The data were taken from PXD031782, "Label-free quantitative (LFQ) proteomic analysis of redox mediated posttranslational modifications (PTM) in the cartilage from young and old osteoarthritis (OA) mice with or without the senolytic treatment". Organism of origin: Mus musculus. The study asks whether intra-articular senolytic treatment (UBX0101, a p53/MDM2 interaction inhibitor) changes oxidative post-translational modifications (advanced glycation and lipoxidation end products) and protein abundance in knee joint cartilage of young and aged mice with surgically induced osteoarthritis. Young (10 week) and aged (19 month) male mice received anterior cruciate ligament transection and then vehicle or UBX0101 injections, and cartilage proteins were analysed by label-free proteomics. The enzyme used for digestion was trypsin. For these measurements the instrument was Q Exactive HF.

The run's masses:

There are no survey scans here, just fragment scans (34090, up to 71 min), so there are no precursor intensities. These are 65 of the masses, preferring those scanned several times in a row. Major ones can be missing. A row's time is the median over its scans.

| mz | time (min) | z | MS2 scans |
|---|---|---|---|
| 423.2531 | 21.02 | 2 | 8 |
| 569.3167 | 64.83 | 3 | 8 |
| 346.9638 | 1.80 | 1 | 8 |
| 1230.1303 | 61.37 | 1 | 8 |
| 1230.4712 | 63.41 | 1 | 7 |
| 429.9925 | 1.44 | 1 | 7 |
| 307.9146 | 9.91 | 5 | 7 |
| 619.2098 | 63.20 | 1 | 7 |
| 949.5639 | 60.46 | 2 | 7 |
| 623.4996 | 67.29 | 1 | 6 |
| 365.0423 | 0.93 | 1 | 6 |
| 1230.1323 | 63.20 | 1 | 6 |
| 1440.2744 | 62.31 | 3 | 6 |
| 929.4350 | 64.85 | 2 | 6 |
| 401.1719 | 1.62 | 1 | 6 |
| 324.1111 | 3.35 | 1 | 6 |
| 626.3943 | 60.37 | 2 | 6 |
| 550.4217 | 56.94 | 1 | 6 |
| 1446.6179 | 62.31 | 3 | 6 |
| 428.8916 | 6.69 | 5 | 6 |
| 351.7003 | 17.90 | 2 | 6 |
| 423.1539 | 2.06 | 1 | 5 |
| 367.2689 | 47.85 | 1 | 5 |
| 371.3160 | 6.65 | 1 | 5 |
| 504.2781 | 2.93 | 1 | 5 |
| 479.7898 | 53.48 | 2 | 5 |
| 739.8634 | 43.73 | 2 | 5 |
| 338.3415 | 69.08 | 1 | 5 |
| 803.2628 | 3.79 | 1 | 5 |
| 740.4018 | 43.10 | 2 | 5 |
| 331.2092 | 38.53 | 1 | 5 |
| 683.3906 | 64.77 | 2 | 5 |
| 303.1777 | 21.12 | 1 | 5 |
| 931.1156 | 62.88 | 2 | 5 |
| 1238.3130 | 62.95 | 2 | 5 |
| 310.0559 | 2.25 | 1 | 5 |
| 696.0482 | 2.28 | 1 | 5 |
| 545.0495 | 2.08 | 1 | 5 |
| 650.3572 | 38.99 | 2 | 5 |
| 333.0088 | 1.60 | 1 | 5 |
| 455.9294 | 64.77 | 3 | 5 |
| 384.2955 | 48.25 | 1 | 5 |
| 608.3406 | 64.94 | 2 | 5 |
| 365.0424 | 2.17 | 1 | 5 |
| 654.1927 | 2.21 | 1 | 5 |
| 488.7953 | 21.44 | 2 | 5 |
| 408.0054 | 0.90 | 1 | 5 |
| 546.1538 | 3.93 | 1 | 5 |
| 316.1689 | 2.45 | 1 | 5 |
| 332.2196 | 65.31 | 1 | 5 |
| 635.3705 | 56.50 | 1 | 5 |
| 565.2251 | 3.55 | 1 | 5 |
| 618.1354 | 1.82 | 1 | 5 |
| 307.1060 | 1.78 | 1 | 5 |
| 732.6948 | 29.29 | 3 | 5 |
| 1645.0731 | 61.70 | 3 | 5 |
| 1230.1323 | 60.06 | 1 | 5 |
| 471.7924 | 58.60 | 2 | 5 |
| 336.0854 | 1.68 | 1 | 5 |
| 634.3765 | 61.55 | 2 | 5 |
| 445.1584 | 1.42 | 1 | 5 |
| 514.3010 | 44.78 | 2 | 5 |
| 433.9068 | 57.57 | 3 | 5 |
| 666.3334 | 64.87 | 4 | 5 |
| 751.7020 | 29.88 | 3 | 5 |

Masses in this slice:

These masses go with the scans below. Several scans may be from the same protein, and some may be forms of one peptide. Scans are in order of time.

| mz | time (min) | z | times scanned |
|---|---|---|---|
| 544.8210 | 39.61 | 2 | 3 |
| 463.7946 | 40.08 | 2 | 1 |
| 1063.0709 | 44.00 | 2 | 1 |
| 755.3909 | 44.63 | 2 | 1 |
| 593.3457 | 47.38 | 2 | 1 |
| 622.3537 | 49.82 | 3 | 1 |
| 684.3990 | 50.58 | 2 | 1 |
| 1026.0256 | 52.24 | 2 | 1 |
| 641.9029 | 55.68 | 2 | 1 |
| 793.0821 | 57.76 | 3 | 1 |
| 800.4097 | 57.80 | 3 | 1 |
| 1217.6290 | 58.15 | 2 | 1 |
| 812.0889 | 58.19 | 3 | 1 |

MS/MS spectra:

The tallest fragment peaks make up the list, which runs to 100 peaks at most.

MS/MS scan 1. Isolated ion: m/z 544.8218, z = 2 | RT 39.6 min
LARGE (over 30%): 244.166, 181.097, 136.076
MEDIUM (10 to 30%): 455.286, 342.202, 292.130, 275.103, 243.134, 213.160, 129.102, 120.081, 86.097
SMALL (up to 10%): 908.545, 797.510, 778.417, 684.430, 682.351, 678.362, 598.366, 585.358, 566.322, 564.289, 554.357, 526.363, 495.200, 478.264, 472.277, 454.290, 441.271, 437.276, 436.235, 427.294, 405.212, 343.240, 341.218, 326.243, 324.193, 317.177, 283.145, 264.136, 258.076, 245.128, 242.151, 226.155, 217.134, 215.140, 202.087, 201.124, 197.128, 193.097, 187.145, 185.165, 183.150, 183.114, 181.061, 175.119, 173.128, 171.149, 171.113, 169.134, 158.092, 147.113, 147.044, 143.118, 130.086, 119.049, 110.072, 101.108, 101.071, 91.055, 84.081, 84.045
Top hit: YQLVLEVPK, probability 0.99
Protein: Protein-arginine deiminase type-4 (Padi4, Q9Z183)
Peaks accounted for:
136.076	immonium Y
244.166	y2
292.130	b2
86.097	immonium L/I
342.202	internal VLE
455.286	internal LVLE
213.160	internal LV
243.134	internal LE
129.102	y1-18
275.103	b2-17
147.113	y1
226.155	y2-18
84.081	immonium K-17
405.212	b3
684.430	y6
585.358	y5
797.510	y7
185.165	internal LV-28
326.243	internal LVL
130.086	y1-17
472.277	y4
441.271	internal VLEV
324.193	internal VLE-18
101.071	immonium Q
197.128	internal VP
84.045	immonium E-18
101.108	immonium K
908.545	y8-17
264.136	a2
242.151	internal QL
215.140	internal LE-28
169.134	internal VP-28
341.218	internal QLV

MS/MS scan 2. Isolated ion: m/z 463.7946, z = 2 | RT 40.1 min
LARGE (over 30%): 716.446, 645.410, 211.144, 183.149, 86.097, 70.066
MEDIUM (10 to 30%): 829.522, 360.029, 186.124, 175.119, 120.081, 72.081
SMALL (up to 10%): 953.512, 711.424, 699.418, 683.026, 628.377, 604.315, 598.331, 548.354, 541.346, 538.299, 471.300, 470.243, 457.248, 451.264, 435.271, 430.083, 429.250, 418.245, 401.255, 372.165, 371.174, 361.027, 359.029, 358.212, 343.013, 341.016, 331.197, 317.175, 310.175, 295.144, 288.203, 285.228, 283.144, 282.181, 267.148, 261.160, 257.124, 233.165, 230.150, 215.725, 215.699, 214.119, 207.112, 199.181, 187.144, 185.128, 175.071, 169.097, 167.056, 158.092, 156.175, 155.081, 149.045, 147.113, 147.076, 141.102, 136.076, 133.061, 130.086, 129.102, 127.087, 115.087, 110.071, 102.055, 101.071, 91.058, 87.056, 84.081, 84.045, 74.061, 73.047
Top hit: PIAPIFIR, probability 0.99
Protein: von Willebrand factor (Vwf, Q8CIZ8)
Peaks accounted for:
183.149	a2
70.066	immonium P
645.410	y5
716.446	y6
86.097	immonium L/I
211.144	b2
120.081	immonium F
175.119	y1
829.522	y7
282.181	b3
358.212	internal PIF
435.271	y3
141.102	internal AP-28
548.354	y4
233.165	internal IF-28
418.245	y3-17
261.160	internal IF
628.377	y5-17
699.418	y6-17
169.097	internal AP
288.203	y2
158.092	y1-17
429.250	internal APIF
185.128	internal IA
471.300	internal PIFI

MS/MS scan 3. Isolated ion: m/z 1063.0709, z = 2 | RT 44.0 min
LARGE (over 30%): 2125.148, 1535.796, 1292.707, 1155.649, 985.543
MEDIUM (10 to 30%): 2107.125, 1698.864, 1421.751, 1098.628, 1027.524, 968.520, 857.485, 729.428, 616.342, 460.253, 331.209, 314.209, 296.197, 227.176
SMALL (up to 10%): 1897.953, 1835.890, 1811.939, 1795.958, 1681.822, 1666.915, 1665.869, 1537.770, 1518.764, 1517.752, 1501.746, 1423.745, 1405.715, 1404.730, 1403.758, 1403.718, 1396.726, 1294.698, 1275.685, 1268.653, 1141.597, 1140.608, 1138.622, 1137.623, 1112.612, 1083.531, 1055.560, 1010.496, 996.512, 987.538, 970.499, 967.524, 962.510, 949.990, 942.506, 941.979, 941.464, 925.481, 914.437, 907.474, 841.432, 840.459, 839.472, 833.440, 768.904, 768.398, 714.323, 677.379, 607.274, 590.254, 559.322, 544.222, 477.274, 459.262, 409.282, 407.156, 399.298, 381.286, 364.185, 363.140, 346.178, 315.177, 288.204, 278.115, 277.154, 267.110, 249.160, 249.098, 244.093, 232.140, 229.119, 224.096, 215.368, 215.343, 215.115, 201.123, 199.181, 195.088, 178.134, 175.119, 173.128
Top hit: LLSLYNEHGIQQLGVEVGR, probability 0.99
Protein: Collagen alpha-1(XI) chain (Col11a1, Q61245)
Peaks accounted for:
1155.649	y11
1292.707	y12
2125.148	parent
1535.796	y14
985.543	y9
616.342	y6
1698.864	y15
1421.751	y13
1098.628	y10
296.197	b3-18
729.428	y7
314.209	b3
331.209	y3
857.485	y8
968.520	y9-17
460.253	y4
227.176	b2
1027.524	b9
199.181	a2
232.140	y2
970.499	b8
1518.764	y14-17
175.119	y1
1396.726	b12
949.990	y17^2
1138.622	y11-17
942.506	a8
1268.653	b11
201.123	internal LS
1140.608	b10
559.322	y5
1275.685	y12-17
409.282	b4-18
1010.496	b9-17
1112.612	a10
173.128	internal LS-28
364.185	internal SLY
407.156	internal YNE
967.524	y9-18
840.459	y8-17
833.440	b7
278.115	internal YN
1404.730	y13-17
215.115	y2-17
1811.939	y16
244.093	internal NE
249.098	internal EH-18
195.088	internal HG
267.110	internal EH
477.274	internal LSLY
249.160	internal LY-28
229.119	internal VE
277.154	internal LY
346.178	internal SLY-18
1681.822	y15-17
768.398	y14^2
839.472	y8-18

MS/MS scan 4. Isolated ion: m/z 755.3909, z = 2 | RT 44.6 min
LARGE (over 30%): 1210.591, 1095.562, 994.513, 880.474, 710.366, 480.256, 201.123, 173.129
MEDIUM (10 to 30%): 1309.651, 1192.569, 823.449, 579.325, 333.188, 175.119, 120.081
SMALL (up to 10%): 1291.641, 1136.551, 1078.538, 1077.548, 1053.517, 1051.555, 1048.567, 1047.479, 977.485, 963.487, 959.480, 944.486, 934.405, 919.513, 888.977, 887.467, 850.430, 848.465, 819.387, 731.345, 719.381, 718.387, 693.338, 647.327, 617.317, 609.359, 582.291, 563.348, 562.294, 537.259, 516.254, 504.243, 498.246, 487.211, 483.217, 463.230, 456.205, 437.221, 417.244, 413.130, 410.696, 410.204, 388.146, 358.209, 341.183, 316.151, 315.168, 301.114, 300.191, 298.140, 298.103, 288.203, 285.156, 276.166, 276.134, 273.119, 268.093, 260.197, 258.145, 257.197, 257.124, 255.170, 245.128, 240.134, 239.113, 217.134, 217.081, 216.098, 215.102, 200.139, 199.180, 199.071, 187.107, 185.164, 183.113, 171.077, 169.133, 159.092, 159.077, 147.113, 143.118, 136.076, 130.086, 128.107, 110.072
Top hit: SIVDTNGIMVFGTR, probability 0.99
Protein: Collagen alpha-1(XI) chain (Col11a1, Q61245)
Peaks accounted for:
173.129	a2
710.366	y6
1210.591	y11
201.123	b2
880.474	y8
1095.562	y10
994.513	y9
480.256	y4
1309.651	y12
579.325	y5
823.449	y7
175.119	y1
120.081	immonium F
333.188	y3
1192.569	y11-18
215.102	internal VD
977.485	y9-17
1078.538	y10-17
463.230	y4-17
217.081	internal DT
316.151	internal VDT
1291.641	y12-18
298.140	internal VDT-18
187.107	internal VD-28
300.191	b3
285.156	internal NGI
388.146	internal DTNG
273.119	internal TNG
216.098	internal TN
199.071	internal DT-18
159.077	internal GT
183.113	b2-18
1077.548	y10-18
562.294	y5-17
693.338	y6-17
276.166	y2

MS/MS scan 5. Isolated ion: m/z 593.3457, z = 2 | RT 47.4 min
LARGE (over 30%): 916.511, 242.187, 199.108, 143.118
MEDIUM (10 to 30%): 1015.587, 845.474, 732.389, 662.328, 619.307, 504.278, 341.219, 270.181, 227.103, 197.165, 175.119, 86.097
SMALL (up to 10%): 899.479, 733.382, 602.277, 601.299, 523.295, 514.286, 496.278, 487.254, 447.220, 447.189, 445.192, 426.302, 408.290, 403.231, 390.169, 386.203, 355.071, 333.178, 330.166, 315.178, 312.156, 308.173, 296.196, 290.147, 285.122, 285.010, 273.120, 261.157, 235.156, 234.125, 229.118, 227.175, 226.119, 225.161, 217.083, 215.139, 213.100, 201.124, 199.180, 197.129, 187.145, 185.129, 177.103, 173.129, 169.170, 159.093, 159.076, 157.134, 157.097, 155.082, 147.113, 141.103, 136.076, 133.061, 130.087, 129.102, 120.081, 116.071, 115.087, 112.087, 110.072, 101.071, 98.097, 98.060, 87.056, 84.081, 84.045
Top hit: [Carbamidomethyl]-LVALLDTLDR, probability 0.90
Protein: Serine/threonine-protein phosphatase 2A activator (Ptpa, P58389)
Peaks accounted for:
143.118	a1
242.187	a2
916.511	y8
504.278	y4
175.119	y1
86.097	immonium L/I
270.181	b2
845.474	y7
341.219	b3
732.389	y6
619.307	y5
1015.587	y9
273.120	y2-17
199.180	internal LL-28
312.156	internal LDT-18
330.166	internal LDT
229.118	internal LD
185.129	internal AL
227.175	internal LL
602.277	y5-17
899.479	y8-17
157.134	internal AL-28
112.087	immonium R-17
403.231	y3
290.147	y2
197.129	internal TL-18
201.124	internal LD-28
487.254	y4-17
601.299	y5-18
217.083	internal DT
386.203	y3-17
445.192	internal DTLD
187.145	internal TL-28
215.139	internal TL

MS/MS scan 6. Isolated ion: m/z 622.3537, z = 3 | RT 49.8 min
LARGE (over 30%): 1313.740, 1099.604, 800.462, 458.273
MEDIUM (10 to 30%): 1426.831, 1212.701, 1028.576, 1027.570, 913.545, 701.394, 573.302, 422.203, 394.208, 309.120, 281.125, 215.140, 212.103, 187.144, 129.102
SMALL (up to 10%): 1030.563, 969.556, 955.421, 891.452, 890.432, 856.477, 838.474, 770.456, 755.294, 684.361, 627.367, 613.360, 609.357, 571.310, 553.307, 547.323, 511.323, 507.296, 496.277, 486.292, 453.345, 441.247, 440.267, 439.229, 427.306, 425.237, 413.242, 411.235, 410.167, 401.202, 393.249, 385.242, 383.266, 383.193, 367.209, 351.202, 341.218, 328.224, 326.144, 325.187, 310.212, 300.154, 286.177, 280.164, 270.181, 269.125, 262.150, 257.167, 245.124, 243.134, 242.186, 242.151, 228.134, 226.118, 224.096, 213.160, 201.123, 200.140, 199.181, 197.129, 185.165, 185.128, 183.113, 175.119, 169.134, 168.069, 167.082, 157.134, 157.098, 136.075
Top hit: GGPNIITLADIVKDPVSR, probability 0.99
Protein: Casein kinase II subunit alpha (Csnk2a1, Q60737)
Peaks accounted for:
458.273	y4
1099.604	y10
800.462	y7
1313.740	y12
212.103	b3
701.394	y6
1028.576	y9
1426.831	y13
913.545	y8
1212.701	y11
187.144	internal IT-28
573.302	y5
215.140	internal IT
422.203	b5-17
309.120	b4-17
401.202	internal TLAD
310.212	internal IIT-18
300.154	internal LAD
175.119	y1
228.134	internal NI
325.187	internal PNI
197.129	internal PV
326.144	b4
411.235	a5
200.140	internal NI-28
439.229	b5
286.177	internal TLA
441.247	y4-17
157.134	internal LA-28
185.165	internal IV-28
328.224	internal IIT
269.125	internal GPN
341.218	internal NII
684.361	y6-17
351.202	y6^2
770.456	y14^2
413.242	internal LADI
185.128	internal LA
440.267	y4-18
245.124	y2-17
169.134	internal PV-28
213.160	internal IV
262.150	y2

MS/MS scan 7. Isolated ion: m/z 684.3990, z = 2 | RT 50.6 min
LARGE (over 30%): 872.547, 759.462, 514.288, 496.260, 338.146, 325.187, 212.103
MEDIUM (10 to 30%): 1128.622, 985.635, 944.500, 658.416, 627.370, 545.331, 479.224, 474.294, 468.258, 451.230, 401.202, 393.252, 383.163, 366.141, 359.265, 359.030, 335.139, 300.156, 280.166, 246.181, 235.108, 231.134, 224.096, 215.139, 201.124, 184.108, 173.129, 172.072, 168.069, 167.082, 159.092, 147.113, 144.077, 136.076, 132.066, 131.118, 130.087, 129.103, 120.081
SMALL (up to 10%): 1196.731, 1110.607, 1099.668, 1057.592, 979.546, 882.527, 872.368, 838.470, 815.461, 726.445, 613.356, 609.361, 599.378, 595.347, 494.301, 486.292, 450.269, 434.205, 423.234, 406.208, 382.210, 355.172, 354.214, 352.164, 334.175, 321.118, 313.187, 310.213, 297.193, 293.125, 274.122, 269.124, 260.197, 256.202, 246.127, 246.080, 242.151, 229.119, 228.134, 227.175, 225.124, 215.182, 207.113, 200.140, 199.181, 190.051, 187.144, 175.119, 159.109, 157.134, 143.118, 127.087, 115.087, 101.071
Top hit: [Carbamidomethyl]-GGPNIITLADIVK, probability 0.85; or another sequence or form, probability 0.15
Protein: Casein kinase II subunit alpha (Csnk2a1, Q60737)
Peaks accounted for:
872.547	y8
759.462	y7
496.260	b5
325.187	internal PNI
401.202	internal TLAD
383.163	b4
147.113	y1
366.141	b4-17
545.331	y5
172.072	b2
658.416	y6
985.635	y9
300.156	internal LAD
144.077	a2
129.103	y1-18
246.181	y2
474.294	y4
627.370	y12^2
359.265	y3
468.258	a5
130.087	y1-17
479.224	b5-17
269.124	b3
1099.668	y10
355.172	a4
1196.731	y11
382.210	internal GPNI

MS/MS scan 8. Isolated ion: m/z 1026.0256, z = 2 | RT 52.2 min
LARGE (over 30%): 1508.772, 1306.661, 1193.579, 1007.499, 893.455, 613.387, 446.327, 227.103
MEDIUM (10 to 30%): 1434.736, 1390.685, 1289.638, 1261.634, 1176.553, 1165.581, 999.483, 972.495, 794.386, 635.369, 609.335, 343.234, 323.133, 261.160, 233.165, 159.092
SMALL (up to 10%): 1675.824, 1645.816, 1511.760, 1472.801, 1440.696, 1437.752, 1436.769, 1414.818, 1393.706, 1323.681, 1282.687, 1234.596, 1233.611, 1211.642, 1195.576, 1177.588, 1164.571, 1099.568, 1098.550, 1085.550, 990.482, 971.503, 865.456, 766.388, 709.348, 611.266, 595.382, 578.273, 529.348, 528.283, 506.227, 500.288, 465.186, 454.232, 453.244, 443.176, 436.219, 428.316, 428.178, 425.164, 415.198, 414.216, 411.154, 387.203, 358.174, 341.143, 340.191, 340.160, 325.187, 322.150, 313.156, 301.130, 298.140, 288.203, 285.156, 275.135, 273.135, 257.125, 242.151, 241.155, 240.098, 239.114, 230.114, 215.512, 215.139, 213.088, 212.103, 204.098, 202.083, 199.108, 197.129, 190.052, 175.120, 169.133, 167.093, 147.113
Top hit: SNPELPEALVFQDSVTFR with an M+2 precursor, probability 0.60; or another sequence or form, probability 0.40
Protein: Protein-arginine deiminase type-4 (Padi4, Q9Z183), if the peptide is right
Peaks accounted for:
1508.772	y13
999.483	y8
609.335	y5
972.495	y17-18^2
1098.550	y9
428.178	b4
411.154	b4-17
1282.687	y11
202.083	b2
1211.642	y10
175.120	y1
1393.706	y12-18
1440.696	b13

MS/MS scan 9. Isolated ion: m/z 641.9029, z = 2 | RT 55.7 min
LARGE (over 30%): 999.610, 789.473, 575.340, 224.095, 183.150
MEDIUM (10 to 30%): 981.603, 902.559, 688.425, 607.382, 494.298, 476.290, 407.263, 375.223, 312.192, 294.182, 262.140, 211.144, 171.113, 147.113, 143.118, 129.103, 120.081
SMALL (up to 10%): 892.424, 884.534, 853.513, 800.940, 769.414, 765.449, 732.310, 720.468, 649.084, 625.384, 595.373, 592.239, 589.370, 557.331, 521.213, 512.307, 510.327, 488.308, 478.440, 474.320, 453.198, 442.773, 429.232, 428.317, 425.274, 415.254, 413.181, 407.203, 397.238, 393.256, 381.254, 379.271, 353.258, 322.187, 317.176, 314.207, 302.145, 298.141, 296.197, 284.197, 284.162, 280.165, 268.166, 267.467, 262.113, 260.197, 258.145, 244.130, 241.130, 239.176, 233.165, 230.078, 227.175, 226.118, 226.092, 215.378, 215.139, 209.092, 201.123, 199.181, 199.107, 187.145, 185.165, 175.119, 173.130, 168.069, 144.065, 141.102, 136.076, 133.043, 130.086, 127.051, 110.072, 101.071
Top hit: GLIPLTISLLDK, probability 0.99
Protein: Protein-arginine deiminase type-4 (Padi4, Q9Z183)
Peaks accounted for:
789.473	y7
999.610	y9
183.150	internal IP-28
575.340	y5
902.559	y8
143.118	a2
211.144	internal IP
171.113	b2
129.103	y1-18
981.603	y9-18
312.192	internal PLT
294.182	internal PLT-18
688.425	y6
262.140	y2
147.113	y1
375.223	y3
488.308	y4
130.086	y1-17
512.307	internal PLTIS
215.139	internal LT
201.123	internal IS
173.130	internal IS-28
199.181	internal LI-28
187.145	internal LT-28
425.274	internal IPLT
415.254	internal LTIS
284.197	b3
429.232	internal SLLD
296.197	internal ISL-18
227.175	internal LI
381.254	b4
557.331	y5-18
314.207	internal ISL
442.773	y8-18^2
244.130	y2-18

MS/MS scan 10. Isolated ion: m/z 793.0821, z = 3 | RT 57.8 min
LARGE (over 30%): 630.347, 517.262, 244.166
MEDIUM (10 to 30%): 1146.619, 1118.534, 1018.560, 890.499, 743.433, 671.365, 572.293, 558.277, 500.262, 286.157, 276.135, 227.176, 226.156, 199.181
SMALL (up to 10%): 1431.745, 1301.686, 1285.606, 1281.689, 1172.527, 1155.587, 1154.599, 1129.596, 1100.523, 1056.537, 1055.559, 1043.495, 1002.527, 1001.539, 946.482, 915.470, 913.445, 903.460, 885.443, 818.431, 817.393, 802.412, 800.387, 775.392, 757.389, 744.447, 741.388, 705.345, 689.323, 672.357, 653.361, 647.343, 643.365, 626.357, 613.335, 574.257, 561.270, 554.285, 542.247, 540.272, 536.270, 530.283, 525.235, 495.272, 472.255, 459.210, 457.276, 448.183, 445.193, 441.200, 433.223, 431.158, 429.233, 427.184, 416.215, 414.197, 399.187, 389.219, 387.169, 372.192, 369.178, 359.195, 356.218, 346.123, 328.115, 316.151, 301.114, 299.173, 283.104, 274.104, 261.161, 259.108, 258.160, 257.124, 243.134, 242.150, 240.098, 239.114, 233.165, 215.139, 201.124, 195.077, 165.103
Top hit: ILETDVFQGDIQQFLITGDPK, probability 0.99
Protein: Collagen alpha-1(XI) chain (Col11a1, Q61245)
Peaks accounted for:
244.166	y2
517.262	y5
630.347	y6
890.499	y8
199.181	a2
743.433	y7
227.176	b2
1018.560	y9
276.135	internal FQ
1118.534	b10
671.365	b6
226.156	y2-18
1146.619	y10
572.293	b5
448.183	internal FQGD
818.431	b7
1129.596	y10-17
389.219	internal QFL
416.215	y4
1001.539	y9-17
316.151	internal TDV
243.134	internal LE
261.161	internal FL
257.124	internal QQ
301.114	internal QGD
346.123	internal ETD
399.187	y4-17
242.150	internal IQ
1100.523	b10-18
459.210	internal LETD
356.218	b3
445.193	internal ETDV
653.361	b6-18
414.197	internal QGDI
1431.745	y13
215.139	internal IT
233.165	internal FL-28
554.285	b5-18
274.104	internal TGD
946.482	b8
359.195	y3
328.115	internal ETD-18
643.365	a6

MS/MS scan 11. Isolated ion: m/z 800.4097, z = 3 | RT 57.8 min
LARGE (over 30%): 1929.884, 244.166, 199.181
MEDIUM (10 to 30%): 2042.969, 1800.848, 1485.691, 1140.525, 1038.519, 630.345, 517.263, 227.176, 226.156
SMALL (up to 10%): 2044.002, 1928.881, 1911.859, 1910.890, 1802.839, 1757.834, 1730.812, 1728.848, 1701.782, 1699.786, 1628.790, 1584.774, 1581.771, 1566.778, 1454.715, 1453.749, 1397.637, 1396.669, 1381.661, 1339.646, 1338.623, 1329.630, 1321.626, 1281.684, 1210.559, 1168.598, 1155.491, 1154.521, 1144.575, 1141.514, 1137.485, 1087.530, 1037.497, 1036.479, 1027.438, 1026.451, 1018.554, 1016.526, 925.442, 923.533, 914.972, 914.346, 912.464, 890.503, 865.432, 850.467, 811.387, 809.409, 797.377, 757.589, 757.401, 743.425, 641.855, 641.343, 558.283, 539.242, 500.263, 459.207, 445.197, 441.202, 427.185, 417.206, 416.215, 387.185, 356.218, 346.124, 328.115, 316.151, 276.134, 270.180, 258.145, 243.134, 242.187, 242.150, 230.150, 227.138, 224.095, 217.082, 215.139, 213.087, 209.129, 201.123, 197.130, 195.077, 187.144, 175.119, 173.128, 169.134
Top hit: no reliable match

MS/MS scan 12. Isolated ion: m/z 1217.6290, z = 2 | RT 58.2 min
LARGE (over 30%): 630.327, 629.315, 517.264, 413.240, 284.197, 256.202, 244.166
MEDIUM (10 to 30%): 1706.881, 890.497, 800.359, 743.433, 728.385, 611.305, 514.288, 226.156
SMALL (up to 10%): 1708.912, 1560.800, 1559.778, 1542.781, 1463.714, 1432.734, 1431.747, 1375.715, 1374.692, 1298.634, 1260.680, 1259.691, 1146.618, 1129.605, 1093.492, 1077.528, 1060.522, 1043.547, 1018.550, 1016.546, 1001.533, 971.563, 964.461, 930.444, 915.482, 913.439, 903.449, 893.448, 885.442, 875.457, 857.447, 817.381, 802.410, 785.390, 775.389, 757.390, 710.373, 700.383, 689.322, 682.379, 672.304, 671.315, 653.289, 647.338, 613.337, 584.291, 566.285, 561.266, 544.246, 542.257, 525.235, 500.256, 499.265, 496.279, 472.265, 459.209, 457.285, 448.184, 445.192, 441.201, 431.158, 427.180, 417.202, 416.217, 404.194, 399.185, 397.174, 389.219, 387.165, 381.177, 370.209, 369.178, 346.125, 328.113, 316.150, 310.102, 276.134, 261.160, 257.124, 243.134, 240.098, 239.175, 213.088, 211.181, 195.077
Compared with scan 10, this peptide measures about 57.02 Da heavier. The peaks in common include that scan's y2, y4, y5, y7, y8, y9, y10 and y13. Moved by the same mass: that scan's b2 to 284.197, b3 to 413.240, b5 to 629.315, b6 to 728.385, b7 to 875.457.
Top hit: [Carbamidomethyl]-ILETDVFQGDIQQFLITGDPK, probability 0.75; or another sequence or form, probability 0.25
Protein: Collagen alpha-1(XI) chain (Col11a1, Q61245), if the peptide is right
Peaks accounted for:
256.202	a2
629.315	b5
244.166	y2
284.197	b2
413.240	b3
517.264	y5
611.305	b5-18
728.385	b6
743.433	y7
890.497	y8
514.288	b4
1706.881	y15
226.156	y2-18
1431.747	y13
1146.618	y10
346.125	internal ETD
1018.550	y9
448.184	internal FQGD
328.113	internal ETD-18
459.209	internal LETD
445.192	internal ETDV
399.185	y4-17
416.217	y4
496.279	b4-18
276.134	internal FQ
1542.781	y14-17
243.134	internal LE
1129.605	y10-17
389.219	internal QFL
404.194	internal QQF
316.150	internal TDV
1259.691	y11
1060.522	b9
257.124	internal QQ
710.373	b6-18
261.160	internal FL
213.088	internal DP
857.447	b7-18
1001.533	y9-17
370.209	internal IQQ
875.457	b7

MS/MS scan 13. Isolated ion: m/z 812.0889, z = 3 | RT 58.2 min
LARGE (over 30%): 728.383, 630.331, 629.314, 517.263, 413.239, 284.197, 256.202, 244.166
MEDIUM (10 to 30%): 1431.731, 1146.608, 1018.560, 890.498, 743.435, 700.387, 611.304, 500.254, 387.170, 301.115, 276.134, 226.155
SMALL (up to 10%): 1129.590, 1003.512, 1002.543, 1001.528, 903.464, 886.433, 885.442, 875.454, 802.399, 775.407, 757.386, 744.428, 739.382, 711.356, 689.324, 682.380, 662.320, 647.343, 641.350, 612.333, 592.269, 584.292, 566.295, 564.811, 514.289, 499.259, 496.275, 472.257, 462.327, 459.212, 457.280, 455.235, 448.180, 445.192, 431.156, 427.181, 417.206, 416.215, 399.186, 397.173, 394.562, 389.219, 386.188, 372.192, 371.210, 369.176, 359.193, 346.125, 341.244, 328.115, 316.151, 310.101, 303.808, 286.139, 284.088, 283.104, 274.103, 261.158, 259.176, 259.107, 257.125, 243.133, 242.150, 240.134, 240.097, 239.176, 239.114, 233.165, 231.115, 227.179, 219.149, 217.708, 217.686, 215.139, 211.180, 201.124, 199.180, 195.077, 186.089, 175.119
Compared with scan 10, this peptide measures about 57.02 Da heavier. Recurring here: that scan's y3, y4, y5, y7, y8, y9, y10 and y13. Shifted by that mass: scan 10's b2 to 284.197, b3 to 413.239, b5 to 629.314, b6 to 728.383, b7 to 875.454.
Top hit: [Carbamidomethyl]-ILETDVFQGDIQQFLITGDPK, probability 0.75; or another sequence or form, probability 0.25
Protein: Collagen alpha-1(XI) chain (Col11a1, Q61245), if the peptide is right
Peaks accounted for:
244.166	y2
629.314	b5
256.202	a2
728.383	b6
284.197	b2
517.263	y5
413.239	b3
890.498	y8
743.435	y7
1018.560	y9
276.134	internal FQ
1146.608	y10
226.155	y2-18
611.304	b5-18
700.387	a6
1431.731	y13
301.115	internal QGD
875.454	b7
416.215	y4
514.289	b4
257.125	internal QQ
1001.528	y9-17
261.158	internal FL
448.180	internal FQGD
242.150	internal IQ
346.125	internal ETD
445.192	internal ETDV
496.275	b4-18
389.219	internal QFL
1129.590	y10-17
903.464	y16^2
612.333	y6-18
215.139	internal IT
328.115	internal ETD-18
233.165	internal FL-28
1003.512	b8
359.193	y3
274.103	internal TGD
399.186	y4-17
316.151	internal TDV
286.139	internal GDI
243.133	internal LE
499.259	y5-18
564.811	y10-18^2
459.212	internal LETD
186.089	internal QG

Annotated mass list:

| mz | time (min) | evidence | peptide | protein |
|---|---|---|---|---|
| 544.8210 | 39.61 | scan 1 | YQLVLEVPK | Padi4 |
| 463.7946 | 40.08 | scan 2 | PIAPIFIR | Vwf |
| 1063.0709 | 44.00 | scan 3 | LLSLYNEHGIQQLGVEVGR | Col11a1 |
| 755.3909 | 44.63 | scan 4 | SIVDTNGIMVFGTR | Col11a1 |
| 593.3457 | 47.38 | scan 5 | [Carbamidomethyl]-LVALLDTLDR | Ptpa |
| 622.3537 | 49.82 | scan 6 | GGPNIITLADIVKDPVSR | Csnk2a1 |
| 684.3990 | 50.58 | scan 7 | [Carbamidomethyl]-GGPNIITLADIVK | Csnk2a1 |
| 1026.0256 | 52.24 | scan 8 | SNPELPEALVFQDSVTFR with an M+2 precursor (uncertain) | Padi4, if the peptide is right |
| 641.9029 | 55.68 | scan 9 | GLIPLTISLLDK | Padi4 |
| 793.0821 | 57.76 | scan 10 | ILETDVFQGDIQQFLITGDPK | Col11a1 |
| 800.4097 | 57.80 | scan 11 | no label | - |
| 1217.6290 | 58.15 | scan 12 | [Carbamidomethyl]-ILETDVFQGDIQQFLITGDPK (uncertain) | Col11a1, if the peptide is right |
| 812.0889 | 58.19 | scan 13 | [Carbamidomethyl]-ILETDVFQGDIQQFLITGDPK (uncertain) | Col11a1, if the peptide is right |

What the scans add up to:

- Scans 1 and 9: 2 peptides of Protein-arginine deiminase type-4 (Padi4, Q9Z183). These scans cover residues 197-205 and 263-274 of its 666 residues. Scan 8 may belong here too.
- Scans 3, 4 and 10: 3 peptides of Collagen alpha-1(XI) chain (Col11a1, Q61245). These scans cover residues 114-132 and 195-229 of its 1804 residues. Scans 12 and 13 may belong here too.
- Scans 6 and 7: 2 peptides of Casein kinase II subunit alpha (Csnk2a1, Q60737). These scans cover residues 90-107 of its 391 residues.